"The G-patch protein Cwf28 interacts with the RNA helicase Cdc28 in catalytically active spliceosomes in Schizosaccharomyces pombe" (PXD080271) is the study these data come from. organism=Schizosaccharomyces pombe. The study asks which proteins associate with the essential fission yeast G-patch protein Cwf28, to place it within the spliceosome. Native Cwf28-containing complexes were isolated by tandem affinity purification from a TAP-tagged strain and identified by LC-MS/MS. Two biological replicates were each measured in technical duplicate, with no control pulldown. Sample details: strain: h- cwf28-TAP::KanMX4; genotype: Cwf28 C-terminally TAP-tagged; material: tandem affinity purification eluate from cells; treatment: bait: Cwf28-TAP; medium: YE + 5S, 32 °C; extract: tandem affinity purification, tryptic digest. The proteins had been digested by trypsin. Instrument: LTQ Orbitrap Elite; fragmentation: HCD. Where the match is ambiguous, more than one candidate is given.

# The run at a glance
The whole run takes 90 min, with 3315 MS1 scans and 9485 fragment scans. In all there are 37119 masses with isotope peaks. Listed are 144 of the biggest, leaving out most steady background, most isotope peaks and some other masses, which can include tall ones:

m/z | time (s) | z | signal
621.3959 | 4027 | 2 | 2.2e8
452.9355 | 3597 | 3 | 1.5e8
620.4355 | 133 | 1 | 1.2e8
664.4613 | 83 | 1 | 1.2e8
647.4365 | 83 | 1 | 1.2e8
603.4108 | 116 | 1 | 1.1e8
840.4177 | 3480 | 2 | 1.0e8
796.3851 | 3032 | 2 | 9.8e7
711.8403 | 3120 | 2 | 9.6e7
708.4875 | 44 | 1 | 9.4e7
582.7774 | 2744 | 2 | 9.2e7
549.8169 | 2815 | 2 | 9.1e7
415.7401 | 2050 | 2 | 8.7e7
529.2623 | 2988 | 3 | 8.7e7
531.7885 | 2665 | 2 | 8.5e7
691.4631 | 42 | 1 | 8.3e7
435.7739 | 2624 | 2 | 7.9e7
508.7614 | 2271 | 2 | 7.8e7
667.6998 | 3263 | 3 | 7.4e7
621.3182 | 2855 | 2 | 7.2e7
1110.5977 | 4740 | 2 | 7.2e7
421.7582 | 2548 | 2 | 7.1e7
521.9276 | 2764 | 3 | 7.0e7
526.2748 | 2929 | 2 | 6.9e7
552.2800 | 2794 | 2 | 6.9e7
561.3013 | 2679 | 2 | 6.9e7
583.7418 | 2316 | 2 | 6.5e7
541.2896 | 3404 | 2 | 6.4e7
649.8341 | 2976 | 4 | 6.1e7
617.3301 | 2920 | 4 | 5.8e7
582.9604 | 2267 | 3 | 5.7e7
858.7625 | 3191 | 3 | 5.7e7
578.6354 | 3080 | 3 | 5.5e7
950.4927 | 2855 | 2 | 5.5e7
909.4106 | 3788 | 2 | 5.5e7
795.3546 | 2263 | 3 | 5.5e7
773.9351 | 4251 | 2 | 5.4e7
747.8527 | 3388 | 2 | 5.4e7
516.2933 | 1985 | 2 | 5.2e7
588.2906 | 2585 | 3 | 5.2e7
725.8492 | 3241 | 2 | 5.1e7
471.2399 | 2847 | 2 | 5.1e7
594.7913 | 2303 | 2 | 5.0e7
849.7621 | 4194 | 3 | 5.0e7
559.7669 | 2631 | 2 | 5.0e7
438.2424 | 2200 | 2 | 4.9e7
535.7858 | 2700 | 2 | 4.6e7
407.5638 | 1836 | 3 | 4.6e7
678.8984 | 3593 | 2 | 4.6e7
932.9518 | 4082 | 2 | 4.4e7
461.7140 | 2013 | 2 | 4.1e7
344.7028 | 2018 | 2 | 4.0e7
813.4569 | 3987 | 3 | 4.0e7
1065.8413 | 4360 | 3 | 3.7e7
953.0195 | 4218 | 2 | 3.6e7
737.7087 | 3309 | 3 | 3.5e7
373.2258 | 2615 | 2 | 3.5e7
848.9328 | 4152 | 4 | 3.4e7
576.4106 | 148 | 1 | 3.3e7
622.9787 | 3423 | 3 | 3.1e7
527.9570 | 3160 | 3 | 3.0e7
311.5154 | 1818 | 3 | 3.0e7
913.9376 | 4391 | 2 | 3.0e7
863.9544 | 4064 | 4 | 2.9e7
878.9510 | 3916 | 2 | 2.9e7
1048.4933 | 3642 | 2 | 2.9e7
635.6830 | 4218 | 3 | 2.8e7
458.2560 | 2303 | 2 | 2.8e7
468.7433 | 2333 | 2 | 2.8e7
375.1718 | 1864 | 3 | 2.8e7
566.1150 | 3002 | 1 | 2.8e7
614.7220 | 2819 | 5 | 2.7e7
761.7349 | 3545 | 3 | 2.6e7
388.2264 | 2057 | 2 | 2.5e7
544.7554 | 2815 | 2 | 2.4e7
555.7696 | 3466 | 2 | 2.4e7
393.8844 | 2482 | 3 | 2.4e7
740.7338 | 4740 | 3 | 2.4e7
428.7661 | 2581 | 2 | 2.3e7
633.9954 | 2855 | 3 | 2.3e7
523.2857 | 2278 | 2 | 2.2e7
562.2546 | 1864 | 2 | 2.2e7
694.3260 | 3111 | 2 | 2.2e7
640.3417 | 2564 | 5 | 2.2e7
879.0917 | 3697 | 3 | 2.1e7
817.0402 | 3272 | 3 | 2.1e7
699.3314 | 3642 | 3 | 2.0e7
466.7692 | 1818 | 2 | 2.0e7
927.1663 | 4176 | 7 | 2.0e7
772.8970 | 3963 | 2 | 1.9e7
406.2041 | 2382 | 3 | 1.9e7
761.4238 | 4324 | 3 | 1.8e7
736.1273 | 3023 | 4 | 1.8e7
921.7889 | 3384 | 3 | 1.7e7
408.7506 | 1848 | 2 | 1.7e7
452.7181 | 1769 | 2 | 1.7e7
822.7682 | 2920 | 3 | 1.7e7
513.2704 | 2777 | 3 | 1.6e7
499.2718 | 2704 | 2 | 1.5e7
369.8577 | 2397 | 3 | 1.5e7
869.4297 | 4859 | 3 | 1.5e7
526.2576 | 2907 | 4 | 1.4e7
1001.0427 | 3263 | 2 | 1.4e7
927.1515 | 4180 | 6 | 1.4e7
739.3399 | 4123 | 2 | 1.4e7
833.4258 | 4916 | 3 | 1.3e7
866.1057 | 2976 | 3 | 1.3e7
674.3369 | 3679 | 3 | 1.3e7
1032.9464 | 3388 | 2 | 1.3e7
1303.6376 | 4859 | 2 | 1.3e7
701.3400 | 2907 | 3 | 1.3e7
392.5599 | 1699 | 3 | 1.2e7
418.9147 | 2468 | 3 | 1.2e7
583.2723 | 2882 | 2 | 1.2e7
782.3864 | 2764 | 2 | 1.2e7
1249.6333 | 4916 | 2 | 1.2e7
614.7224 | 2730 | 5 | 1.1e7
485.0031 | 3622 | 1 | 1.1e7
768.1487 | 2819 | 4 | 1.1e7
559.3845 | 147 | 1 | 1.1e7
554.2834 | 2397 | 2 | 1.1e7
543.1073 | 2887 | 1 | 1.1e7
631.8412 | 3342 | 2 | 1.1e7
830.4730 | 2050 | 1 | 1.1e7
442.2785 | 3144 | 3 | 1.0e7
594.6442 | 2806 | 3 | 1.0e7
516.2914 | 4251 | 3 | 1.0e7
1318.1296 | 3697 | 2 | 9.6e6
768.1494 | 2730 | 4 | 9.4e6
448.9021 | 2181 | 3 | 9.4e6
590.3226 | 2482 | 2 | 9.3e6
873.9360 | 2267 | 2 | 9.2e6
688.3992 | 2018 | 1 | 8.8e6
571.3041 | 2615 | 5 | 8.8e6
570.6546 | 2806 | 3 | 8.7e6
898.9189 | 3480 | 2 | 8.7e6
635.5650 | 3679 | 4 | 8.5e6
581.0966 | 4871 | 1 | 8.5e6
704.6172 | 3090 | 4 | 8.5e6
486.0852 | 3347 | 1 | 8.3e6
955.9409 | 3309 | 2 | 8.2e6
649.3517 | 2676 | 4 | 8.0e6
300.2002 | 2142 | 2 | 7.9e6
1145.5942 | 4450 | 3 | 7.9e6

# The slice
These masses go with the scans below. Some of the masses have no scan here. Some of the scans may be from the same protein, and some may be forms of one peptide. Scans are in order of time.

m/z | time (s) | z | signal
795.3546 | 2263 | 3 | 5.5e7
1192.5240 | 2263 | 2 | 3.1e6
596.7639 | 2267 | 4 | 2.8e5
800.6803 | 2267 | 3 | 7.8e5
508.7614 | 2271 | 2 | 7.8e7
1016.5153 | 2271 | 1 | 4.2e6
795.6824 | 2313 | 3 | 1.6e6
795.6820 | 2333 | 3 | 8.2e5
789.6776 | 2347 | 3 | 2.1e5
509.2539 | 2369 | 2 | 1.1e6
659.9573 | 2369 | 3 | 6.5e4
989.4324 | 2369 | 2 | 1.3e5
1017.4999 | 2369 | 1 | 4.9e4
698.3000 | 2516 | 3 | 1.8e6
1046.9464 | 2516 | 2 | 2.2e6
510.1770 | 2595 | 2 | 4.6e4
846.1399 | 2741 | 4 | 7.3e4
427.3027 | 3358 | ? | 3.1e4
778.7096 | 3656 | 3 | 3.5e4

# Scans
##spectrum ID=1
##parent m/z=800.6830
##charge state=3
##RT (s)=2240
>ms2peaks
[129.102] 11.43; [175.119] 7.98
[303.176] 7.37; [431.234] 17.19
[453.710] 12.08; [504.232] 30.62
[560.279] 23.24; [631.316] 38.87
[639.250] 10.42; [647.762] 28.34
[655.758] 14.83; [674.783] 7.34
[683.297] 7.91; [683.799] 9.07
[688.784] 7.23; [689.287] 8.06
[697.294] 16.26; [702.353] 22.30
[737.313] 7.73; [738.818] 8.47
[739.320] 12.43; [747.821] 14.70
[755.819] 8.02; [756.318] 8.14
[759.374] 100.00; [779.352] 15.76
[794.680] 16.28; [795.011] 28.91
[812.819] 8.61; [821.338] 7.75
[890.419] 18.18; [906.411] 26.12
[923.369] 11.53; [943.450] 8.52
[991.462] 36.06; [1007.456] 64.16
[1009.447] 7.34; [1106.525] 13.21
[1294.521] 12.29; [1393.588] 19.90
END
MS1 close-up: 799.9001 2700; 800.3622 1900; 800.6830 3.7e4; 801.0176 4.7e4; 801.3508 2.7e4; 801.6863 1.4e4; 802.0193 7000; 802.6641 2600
Rank 1: YKDSNEGEQNEVTM[+15.9949]GAAEQQR
ID confidence: high
Peak assignments:
y1 175.119
y2 303.176
y3 431.234
y8++ 453.710
y9++ 504.232
y4 560.279
y5 631.316
b11-NH3++ 639.250
b11++ 647.762
b12-NH3++ 688.784
b12-NH3++ M+1 689.287
b12++ 697.294
y6 702.353
b6 737.313
b13-H2O++ 738.818
b13-H2O++ M+1 739.320
b13++ 747.821
y7 759.374
precursor-CH4SO+++ 779.352
precursor-H2O+++ 794.680
precursor-NH3+++ 795.011
b14-NH3++ 812.819
b14++ 821.338
y8 906.411
b8 923.369
y9 1007.456
y10 1106.525
b11 1294.521
b12 1393.588

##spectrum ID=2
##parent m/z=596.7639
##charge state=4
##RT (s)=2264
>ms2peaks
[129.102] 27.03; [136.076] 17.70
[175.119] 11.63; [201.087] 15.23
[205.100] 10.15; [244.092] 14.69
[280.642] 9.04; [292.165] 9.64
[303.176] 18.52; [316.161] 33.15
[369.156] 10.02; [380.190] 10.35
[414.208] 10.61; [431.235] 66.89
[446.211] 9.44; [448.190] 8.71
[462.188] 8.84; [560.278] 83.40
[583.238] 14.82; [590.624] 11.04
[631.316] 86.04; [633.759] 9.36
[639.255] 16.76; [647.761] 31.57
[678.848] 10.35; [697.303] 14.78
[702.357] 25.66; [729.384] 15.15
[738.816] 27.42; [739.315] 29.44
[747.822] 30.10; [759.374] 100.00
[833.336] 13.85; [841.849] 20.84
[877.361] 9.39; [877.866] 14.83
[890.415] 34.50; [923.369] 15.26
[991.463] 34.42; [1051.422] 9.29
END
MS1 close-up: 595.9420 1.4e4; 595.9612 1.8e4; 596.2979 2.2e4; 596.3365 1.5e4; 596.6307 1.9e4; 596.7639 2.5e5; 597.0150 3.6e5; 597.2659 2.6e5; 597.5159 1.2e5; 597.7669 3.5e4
Against scan 1, the neutral mass is about 16.00 Da lighter. Shared peaks include scan 1's b13++, y1, y2, y3, y4, y5, y6 and y7. Moved by the same mass: scan 1's y8 to 890.415, y9 to 991.463.
Rank 1: YKDSNEGEQNEVTMGAAEQQR
ID confidence: high
Peak assignments:
immonium Y 136.076
y1 175.119
AE internal 201.087
NE internal 244.092
y4++ 280.642
b2 292.165
y2 303.176
y5++ 316.161
b6++ 369.156
y7++ 380.190
y3-NH3 414.208
y3 431.235
b8++ 462.188
y4 560.278
b10++ 583.238
y5 631.316
b11-NH3++ 639.255
b11++ 647.761
b12++ 697.303
y6 702.357
b13-H2O++ 738.816
b13-NH3++ 739.315
b13++ 747.822
y7 759.374
b15-NH3++ 833.336
b15++ 841.849
b16++ 877.361
b16++ M+1 877.866
y8 890.415
b8 923.369
y9 991.463
b9 1051.422

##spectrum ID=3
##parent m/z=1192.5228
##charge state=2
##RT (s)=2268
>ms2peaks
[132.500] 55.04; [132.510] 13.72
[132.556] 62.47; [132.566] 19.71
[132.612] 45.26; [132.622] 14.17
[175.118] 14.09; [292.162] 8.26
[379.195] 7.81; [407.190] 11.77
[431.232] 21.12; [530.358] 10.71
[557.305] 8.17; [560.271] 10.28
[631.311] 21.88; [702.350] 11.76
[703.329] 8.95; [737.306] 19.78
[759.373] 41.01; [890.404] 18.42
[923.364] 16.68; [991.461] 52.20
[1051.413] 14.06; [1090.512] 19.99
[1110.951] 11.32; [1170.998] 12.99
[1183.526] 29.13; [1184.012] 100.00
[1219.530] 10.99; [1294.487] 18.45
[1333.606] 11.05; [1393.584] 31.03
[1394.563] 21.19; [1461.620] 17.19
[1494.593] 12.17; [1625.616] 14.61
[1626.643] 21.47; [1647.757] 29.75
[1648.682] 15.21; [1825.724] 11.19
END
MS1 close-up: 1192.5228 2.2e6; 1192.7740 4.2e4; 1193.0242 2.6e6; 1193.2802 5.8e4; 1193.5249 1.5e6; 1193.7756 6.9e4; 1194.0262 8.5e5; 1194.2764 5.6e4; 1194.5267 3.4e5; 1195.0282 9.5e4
The same neutral mass as scan 2, in a different charge state and at about the same time. Recurring here: scan 2's y1, y3, y4, y5, y6, y7, y8 and y9.
Rank 1: YKDSNEGEQNEVTMGAAEQQR
ID confidence: high
Peak assignments:
y1 175.118
b2 292.162
a3 379.195
b3 407.190
y3 431.232
y4 560.271
y5 631.311
y6 702.350
b6 737.306
y7 759.373
y8 890.404
b8 923.364
y9 991.461
b9 1051.413
y10 1090.512
precursor-H2O++ 1183.526
precursor-NH3++ 1184.012
b11 1294.487
y12 1333.606
b12 1393.584
b13 1494.593
y15 1647.757

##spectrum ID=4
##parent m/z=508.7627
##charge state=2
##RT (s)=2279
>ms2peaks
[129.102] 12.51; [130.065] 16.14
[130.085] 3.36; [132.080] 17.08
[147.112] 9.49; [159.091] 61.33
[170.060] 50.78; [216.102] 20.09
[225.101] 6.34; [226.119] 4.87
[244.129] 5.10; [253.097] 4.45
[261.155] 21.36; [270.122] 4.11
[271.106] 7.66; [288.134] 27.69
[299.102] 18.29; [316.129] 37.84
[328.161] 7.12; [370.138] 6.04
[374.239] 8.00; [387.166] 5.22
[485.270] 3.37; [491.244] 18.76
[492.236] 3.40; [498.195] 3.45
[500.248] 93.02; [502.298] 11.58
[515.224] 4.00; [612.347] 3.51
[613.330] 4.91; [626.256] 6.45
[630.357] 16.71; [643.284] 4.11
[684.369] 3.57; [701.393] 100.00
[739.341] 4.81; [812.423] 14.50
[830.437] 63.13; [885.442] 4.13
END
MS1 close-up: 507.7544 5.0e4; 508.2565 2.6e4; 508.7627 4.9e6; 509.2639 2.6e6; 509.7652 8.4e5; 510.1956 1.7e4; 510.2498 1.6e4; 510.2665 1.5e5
Rank 1: WEAQQINK
ID confidence: high
Peak assignments:
y1-H2O 129.102
y1-NH3 130.085
y1 147.112
immonium W 159.091
y2-NH3 244.129
y2 261.155
a2 288.134
b2 316.129
AQQ internal 328.161
y3 374.239
b3 387.166
y4-NH3 485.270
b4-NH3 498.195
precursor-NH3++ 500.248
y4 502.298
b4 515.224
y5-NH3 613.330
b5-NH3 626.256
y5 630.357
b5 643.284
y6-NH3 684.369
y6 701.393
b6-NH3 739.341
y7-H2O 812.423
y7 830.437

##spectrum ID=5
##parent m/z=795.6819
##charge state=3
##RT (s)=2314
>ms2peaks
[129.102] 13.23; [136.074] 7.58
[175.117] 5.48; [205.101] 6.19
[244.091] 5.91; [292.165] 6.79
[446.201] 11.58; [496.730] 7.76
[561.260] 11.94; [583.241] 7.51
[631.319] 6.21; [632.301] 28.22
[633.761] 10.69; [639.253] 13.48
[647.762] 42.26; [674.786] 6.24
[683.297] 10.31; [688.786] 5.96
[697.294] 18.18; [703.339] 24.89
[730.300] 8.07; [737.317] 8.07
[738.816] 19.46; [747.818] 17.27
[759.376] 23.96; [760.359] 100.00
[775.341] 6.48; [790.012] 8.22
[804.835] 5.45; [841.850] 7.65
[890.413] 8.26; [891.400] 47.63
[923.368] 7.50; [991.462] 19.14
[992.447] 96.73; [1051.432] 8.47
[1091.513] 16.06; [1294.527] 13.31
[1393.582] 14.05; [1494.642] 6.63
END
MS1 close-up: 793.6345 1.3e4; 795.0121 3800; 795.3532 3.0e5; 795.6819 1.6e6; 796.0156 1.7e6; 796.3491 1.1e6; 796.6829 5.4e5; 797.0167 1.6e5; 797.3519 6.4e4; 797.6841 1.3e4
Relative to scan 3, the neutral mass is about 0.99 Da heavier. Shared peaks include scan 3's b2, b6, b8, b9, b12 and y1. Moved by the same mass: scan 3's y4 to 561.260, y5 to 632.301, y6 to 703.339, y7 to 760.359, y8 to 891.400.
Rank 1: YKDSNEGEQNEVTMGAAEQQ[+0.9840]R
ID confidence: low
Competing matches: YKDSNEGEQNEVTMGAAEQ[+0.9840]QR, low
Same sequence; the site is what is uncertain.
Peak assignments, assuming the first:
immonium Y 136.074
y1 175.117
NE internal 244.091
b2 292.165
y8++ 446.201
y9++ 496.730
y4 561.260
b10++ 583.241
y5 632.301
b11-NH3++ 639.253
b11++ 647.762
b12-NH3++ 688.786
b12++ 697.294
y6 703.339
b6 737.317
b13-H2O++ 738.816
b13++ 747.818
y7 760.359
precursor-NH3+++ 790.012
b14-NH3++ 804.835
b15++ 841.850
y8 891.400
b8 923.368
y9 992.447
b9 1051.432
y10 1091.513
b11 1294.527
b12 1393.582
b13 1494.642

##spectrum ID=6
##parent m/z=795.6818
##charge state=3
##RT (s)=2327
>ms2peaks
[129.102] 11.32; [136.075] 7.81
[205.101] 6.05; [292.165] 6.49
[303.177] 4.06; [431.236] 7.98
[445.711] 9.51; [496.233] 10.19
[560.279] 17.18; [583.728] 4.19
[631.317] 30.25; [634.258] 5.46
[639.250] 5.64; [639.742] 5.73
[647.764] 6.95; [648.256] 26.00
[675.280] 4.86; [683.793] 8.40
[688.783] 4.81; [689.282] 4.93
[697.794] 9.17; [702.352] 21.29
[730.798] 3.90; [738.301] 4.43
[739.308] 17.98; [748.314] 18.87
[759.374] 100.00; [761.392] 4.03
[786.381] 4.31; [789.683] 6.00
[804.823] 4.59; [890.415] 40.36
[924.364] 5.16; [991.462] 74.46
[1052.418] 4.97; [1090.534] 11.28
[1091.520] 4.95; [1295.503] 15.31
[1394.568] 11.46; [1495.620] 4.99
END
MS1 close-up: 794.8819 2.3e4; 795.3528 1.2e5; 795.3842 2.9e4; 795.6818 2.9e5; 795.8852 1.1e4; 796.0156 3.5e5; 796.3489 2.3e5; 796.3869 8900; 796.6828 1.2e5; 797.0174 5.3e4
Against scan 3, this peptide measures about 0.99 Da heavier. The peaks in common include scan 3's y3, y4, y5, y6, y7, y8, y9 and y10. Moved by the same mass: that scan's b6 to 738.301, b8 to 924.364, b9 to 1052.418, b11 to 1295.503, b12 to 1394.568.
Rank 1: YKDSN[+0.9840]EGEQNEVTMGAAEQQR
ID confidence: fairly high
Peak assignments:
immonium Y 136.075
b2 292.165
y2 303.177
y3 431.236
y8++ 445.711
y9++ 496.233
y4 560.279
b10++ 583.728
y5 631.317
b11-H2O++ 639.250
b11-NH3++ 639.742
b11++ 648.256
b12-H2O++ 688.783
b12-NH3++ 689.282
b12++ 697.794
y6 702.352
b6 738.301
b13-H2O++ 739.308
b13++ 748.314
y7 759.374
precursor-H2O+++ 789.683
b14-H2O++ 804.823
y8 890.415
b8 924.364
y9 991.462
b9 1052.418
y10 1090.534
b11 1295.503
b12 1394.568
b13 1495.620

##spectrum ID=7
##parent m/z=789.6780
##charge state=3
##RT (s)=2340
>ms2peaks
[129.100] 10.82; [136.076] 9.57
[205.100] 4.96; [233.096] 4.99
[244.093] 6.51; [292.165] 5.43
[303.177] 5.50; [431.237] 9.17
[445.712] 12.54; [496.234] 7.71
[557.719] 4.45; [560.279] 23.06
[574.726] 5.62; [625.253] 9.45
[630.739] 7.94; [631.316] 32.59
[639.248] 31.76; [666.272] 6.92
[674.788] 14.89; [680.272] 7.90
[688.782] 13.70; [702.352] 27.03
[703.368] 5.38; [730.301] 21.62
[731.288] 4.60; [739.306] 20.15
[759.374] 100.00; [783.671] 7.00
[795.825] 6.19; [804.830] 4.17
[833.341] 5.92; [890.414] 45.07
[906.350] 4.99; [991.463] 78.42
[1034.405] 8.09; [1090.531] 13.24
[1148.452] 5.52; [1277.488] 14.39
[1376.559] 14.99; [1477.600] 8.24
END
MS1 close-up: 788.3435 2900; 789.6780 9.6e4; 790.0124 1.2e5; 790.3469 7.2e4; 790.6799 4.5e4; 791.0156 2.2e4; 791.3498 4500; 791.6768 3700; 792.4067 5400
Compared with scan 2, the neutral mass is about 17.01 Da lighter. Shared peaks include that scan's y2, y3, y4, y5, y6, y7, y8 and y9. Moved by the same mass, divided by the ion's charge: scan 2's b8 to 906.350, b9 to 1034.405, b10++ to 574.726, b11++ to 639.248, b12++ to 688.782.
Rank 1: YKDSN[-17.0265]EGEQNEVTMGAAEQQR
ID confidence: low
Competing matches: YKDSNEGEQ[-17.0265]NEVTMGAAEQQR, very low
Same sequence; the site is what is uncertain.
Peak assignments, assuming the first:
immonium Y 136.076
TM-CO internal 205.100
TM internal 233.096
NE internal 244.093
b2 292.165
y2 303.177
y3 431.237
y8++ 445.712
y9++ 496.234
y4 560.279
b10++ 574.726
b11-NH3++ 630.739
y5 631.316
b11++ 639.248
b12-NH3++ 680.272
b12++ 688.782
y6 702.352
b13-H2O++ 730.301
b13++ 739.306
y7 759.374
precursor-H2O+++ 783.671
b14-H2O++ 795.825
b14++ 804.830
b15++ 833.341
y8 890.414
b8 906.350
y9 991.463
b9 1034.405
y10 1090.531
b10 1148.452
b11 1277.488
b12 1376.559
b13 1477.600

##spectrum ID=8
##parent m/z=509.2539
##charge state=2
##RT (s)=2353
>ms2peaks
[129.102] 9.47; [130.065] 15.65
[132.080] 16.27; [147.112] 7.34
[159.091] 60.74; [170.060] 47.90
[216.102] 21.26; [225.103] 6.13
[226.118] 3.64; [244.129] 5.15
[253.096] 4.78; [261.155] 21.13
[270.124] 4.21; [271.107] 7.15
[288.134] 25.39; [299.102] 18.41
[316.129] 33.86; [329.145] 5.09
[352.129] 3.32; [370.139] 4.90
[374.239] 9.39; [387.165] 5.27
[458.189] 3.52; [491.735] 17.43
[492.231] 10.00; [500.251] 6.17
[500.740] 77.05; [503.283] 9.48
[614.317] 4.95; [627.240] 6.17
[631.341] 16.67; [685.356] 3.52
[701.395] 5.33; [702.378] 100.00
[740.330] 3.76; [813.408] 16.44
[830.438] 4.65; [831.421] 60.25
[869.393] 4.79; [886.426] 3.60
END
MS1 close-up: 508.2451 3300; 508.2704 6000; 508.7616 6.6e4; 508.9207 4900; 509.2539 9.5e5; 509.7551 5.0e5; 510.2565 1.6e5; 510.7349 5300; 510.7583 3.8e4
Relative to scan 4, the neutral mass is about 0.98 Da heavier. The peaks in common include that scan's b2, b3, y1, y2 and y3. Shifted by that mass: scan 4's y4 to 503.283, y5 to 631.341, y6 to 702.378, y7 to 831.421.
Rank 1: WEAQQ[+0.9840]INK
ID confidence: high
Peak assignments:
y1-H2O 129.102
y1 147.112
immonium W 159.091
y2-NH3 244.129
y2 261.155
a2 288.134
b2 316.129
EAQ internal 329.145
y3 374.239
b3 387.165
EAQQ[+0.9840] internal 458.189
precursor-H2O++ 500.251
precursor-NH3++ 500.740
y4 503.283
y5-NH3 614.317
b5-NH3 627.240
y5 631.341
y6-NH3 685.356
y6 702.378
b6-NH3 740.330
y7-H2O 813.408
y7 831.421

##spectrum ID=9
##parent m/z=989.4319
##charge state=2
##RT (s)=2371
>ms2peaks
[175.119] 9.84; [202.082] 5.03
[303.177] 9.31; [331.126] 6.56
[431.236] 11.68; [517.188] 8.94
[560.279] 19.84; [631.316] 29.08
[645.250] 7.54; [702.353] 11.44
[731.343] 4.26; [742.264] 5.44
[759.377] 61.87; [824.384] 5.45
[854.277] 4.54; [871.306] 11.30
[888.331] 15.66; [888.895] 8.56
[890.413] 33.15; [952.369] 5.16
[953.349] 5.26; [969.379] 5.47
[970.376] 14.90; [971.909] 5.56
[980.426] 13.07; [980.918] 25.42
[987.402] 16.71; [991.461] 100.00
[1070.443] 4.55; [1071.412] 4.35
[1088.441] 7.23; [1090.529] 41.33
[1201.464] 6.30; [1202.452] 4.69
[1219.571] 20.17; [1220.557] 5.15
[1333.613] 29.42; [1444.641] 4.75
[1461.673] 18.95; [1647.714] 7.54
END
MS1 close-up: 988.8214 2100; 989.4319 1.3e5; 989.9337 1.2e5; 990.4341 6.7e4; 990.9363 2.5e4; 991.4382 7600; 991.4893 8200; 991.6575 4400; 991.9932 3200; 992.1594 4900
Compared with scan 2, the neutral mass is about 406.18 Da lighter. The peaks in common include that scan's y2, y3, y4, y5, y6, y7, y8 and y9. Shifted by that mass: scan 2's b8 to 517.188 (b5 here), b9 to 645.250 (b6 here).
Rank 1: SNEGEQNEVTMGAAEQQR
ID confidence: high
Peak assignments:
y1 175.119
b2 202.082
y2 303.177
b3 331.126
y3 431.236
b5 517.188
y4 560.279
y5 631.316
b6 645.250
y6 702.353
y13++ 731.343
b7-NH3 742.264
y7 759.377
b8-NH3 871.306
b8 888.331
y16++ 888.895
y8 890.413
b9-NH3 970.376
precursor-H2O++ 980.426
precursor-NH3++ 980.918
b9 987.402
y9 991.461
b10-H2O 1070.443
b10-NH3 1071.412
b10 1088.441
y10 1090.529
b11-NH3 1202.452
y11 1219.571
y12 1333.613
y13-NH3 1444.641
y13 1461.673

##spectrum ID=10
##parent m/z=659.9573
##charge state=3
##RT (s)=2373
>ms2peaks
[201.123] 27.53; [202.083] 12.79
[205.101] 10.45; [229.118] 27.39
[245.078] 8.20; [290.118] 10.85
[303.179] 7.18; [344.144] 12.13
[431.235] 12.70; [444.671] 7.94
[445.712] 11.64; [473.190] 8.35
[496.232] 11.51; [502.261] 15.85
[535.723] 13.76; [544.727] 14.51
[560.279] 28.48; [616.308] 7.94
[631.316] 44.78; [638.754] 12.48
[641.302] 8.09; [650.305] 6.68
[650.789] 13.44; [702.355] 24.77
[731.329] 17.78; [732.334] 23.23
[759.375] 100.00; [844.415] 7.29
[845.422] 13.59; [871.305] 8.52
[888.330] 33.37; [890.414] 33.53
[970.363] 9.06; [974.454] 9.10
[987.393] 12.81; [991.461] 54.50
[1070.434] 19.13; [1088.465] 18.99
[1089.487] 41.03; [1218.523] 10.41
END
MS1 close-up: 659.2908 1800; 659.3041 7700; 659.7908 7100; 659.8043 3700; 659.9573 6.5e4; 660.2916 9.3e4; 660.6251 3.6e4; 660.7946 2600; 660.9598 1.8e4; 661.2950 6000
The same neutral mass as scan 9, in a different charge state and at about the same time. Recurring here: that scan's y3, y4, y5, y6, y7, y8, y9 and y13++.
Rank 1: SNEGEQNEVTMGAAEQQR
ID confidence: high
Peak assignments:
VT internal 201.123
b2 202.083
EV internal 229.118
TMG internal 290.118
y2 303.179
y3 431.235
y8++ 445.712
y9++ 496.232
y4 560.279
y5 631.316
y6 702.355
y13++ 731.329
y7 759.375
b8-NH3 871.305
b8 888.330
y8 890.414
b9-NH3 970.363
y9-NH3 974.454
b9 987.393
y9 991.461
b10-H2O 1070.434
b10 1088.465

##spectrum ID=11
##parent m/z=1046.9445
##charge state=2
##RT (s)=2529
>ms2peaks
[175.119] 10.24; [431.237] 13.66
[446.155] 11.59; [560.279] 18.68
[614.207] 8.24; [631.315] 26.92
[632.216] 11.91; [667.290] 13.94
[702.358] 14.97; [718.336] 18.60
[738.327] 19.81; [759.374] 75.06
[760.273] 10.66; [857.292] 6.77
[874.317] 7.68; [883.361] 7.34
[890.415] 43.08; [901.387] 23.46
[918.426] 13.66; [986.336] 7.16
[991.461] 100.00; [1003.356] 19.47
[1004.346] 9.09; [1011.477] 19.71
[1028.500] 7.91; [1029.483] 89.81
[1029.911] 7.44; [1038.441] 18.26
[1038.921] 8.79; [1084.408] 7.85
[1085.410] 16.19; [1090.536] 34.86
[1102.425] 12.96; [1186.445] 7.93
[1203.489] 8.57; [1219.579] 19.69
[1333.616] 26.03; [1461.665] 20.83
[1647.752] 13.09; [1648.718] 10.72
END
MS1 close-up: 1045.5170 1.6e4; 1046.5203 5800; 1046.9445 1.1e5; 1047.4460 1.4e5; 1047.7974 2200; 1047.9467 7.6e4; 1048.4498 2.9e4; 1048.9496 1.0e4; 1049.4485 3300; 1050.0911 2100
Compared with scan 10, this peptide measures about 115.02 Da heavier. Shared peaks include that scan's y3, y4, y5, y6, y7, y8 and y9. Shifted by that mass: scan 10's b8 to 1003.356 (b9 here), b9 to 1102.425 (b10 here).
Rank 1: DSNEGEQNEVTMGAAEQQR
ID confidence: high
Peak assignments:
y1 175.119
y3 431.237
b4 446.155
y4 560.279
b6-H2O 614.207
y5 631.315
b6 632.216
y6 702.358
y7 759.374
b7 760.273
b8-NH3 857.292
b8 874.317
y8 890.415
b9-NH3 986.336
y9 991.461
b9 1003.356
precursor-NH3++ 1038.441
b10-H2O 1084.408
b10-NH3 1085.410
y10 1090.536
b10 1102.425
b11-NH3 1186.445
y11 1219.579
y12 1333.616
y13 1461.665
y15 1647.752

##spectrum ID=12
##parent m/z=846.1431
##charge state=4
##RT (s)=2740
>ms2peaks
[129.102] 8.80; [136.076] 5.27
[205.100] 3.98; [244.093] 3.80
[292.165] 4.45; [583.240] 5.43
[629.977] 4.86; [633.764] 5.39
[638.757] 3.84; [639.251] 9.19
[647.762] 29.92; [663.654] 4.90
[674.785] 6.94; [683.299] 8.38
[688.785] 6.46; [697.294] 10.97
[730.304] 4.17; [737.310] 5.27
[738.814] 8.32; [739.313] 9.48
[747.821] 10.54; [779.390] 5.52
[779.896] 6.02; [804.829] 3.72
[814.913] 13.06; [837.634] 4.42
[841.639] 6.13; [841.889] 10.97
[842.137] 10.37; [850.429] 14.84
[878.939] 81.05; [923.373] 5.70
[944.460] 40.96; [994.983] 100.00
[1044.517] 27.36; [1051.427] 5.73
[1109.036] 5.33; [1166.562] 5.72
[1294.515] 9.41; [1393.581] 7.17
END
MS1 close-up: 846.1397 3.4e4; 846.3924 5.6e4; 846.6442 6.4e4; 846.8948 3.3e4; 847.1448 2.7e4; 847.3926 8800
Compared with scan 3, the neutral mass is about 997.51 Da heavier. Shared peaks include that scan's b2, b6, b8, b9, b11 and b12.
Rank 1: YKDSNEGEQNEVTMGAAEQQRWEAQQINK
ID confidence: fairly high
Peak assignments:
y1-H2O 129.102
immonium Y 136.076
NE internal 244.093
b2 292.165
b10++ 583.240
y16+++ 629.977
b11-H2O++ 638.757
b11-NH3++ 639.251
b11++ 647.762
y17+++ 663.654
b12-NH3++ 688.785
b12++ 697.294
b6 737.310
b13-H2O++ 738.814
b13-NH3++ 739.313
b13++ 747.821
y12++ 779.390
y12++ M+1 779.896
b14-NH3++ 804.829
y13++ 814.913
precursor-H2O++++ 841.639
precursor-NH3++++ 841.889
precursor-NH3++++ M+1 842.137
y14++ 850.429
y15++ 878.939
b8 923.373
y16++ 944.460
y17++ 994.983
y18++ 1044.517
b9 1051.427
y19++ 1109.036
b11 1294.515
b12 1393.581

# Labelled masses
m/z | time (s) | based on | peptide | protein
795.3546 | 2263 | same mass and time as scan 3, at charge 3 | YKDSNEGEQNEVTMGAAEQQR | cdc28
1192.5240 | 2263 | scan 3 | YKDSNEGEQNEVTMGAAEQQR | cdc28
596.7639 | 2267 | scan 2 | YKDSNEGEQNEVTMGAAEQQR | cdc28
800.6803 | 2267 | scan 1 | YKDSNEGEQNEVTM[+15.9949]GAAEQQR | cdc28
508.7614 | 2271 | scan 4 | WEAQQINK | cdc28
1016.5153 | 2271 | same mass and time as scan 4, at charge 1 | WEAQQINK | cdc28
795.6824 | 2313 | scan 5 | YKDSNEGEQNEVTMGAAEQQ[+0.9840]R (site uncertain) | cdc28
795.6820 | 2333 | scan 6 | YKDSN[+0.9840]EGEQNEVTMGAAEQQR | cdc28
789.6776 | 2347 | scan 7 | YKDSN[-17.0265]EGEQNEVTMGAAEQQR (uncertain) | cdc28, if the peptide is right
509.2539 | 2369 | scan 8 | WEAQQ[+0.9840]INK | cdc28
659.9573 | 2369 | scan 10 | SNEGEQNEVTMGAAEQQR | cdc28
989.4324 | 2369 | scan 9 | SNEGEQNEVTMGAAEQQR | cdc28
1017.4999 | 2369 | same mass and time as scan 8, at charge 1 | WEAQQ[+0.9840]INK | cdc28
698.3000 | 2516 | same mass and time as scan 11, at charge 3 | DSNEGEQNEVTMGAAEQQR | cdc28
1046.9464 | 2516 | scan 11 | DSNEGEQNEVTMGAAEQQR | cdc28
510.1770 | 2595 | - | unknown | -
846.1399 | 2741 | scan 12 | YKDSNEGEQNEVTMGAAEQQRWEAQQINK | cdc28
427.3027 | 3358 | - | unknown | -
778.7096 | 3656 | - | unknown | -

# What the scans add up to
- Scans 1, 2, 3, 4, 5, 6, 8, 9, 10, 11 and 12: 5 peptides of Pre-mRNA-splicing factor ATP-dependent RNA helicase-like protein cdc28 (cdc28, Q10752). These scans cover residues 328-356 of its 1055 residues. Scan 7 may belong here too.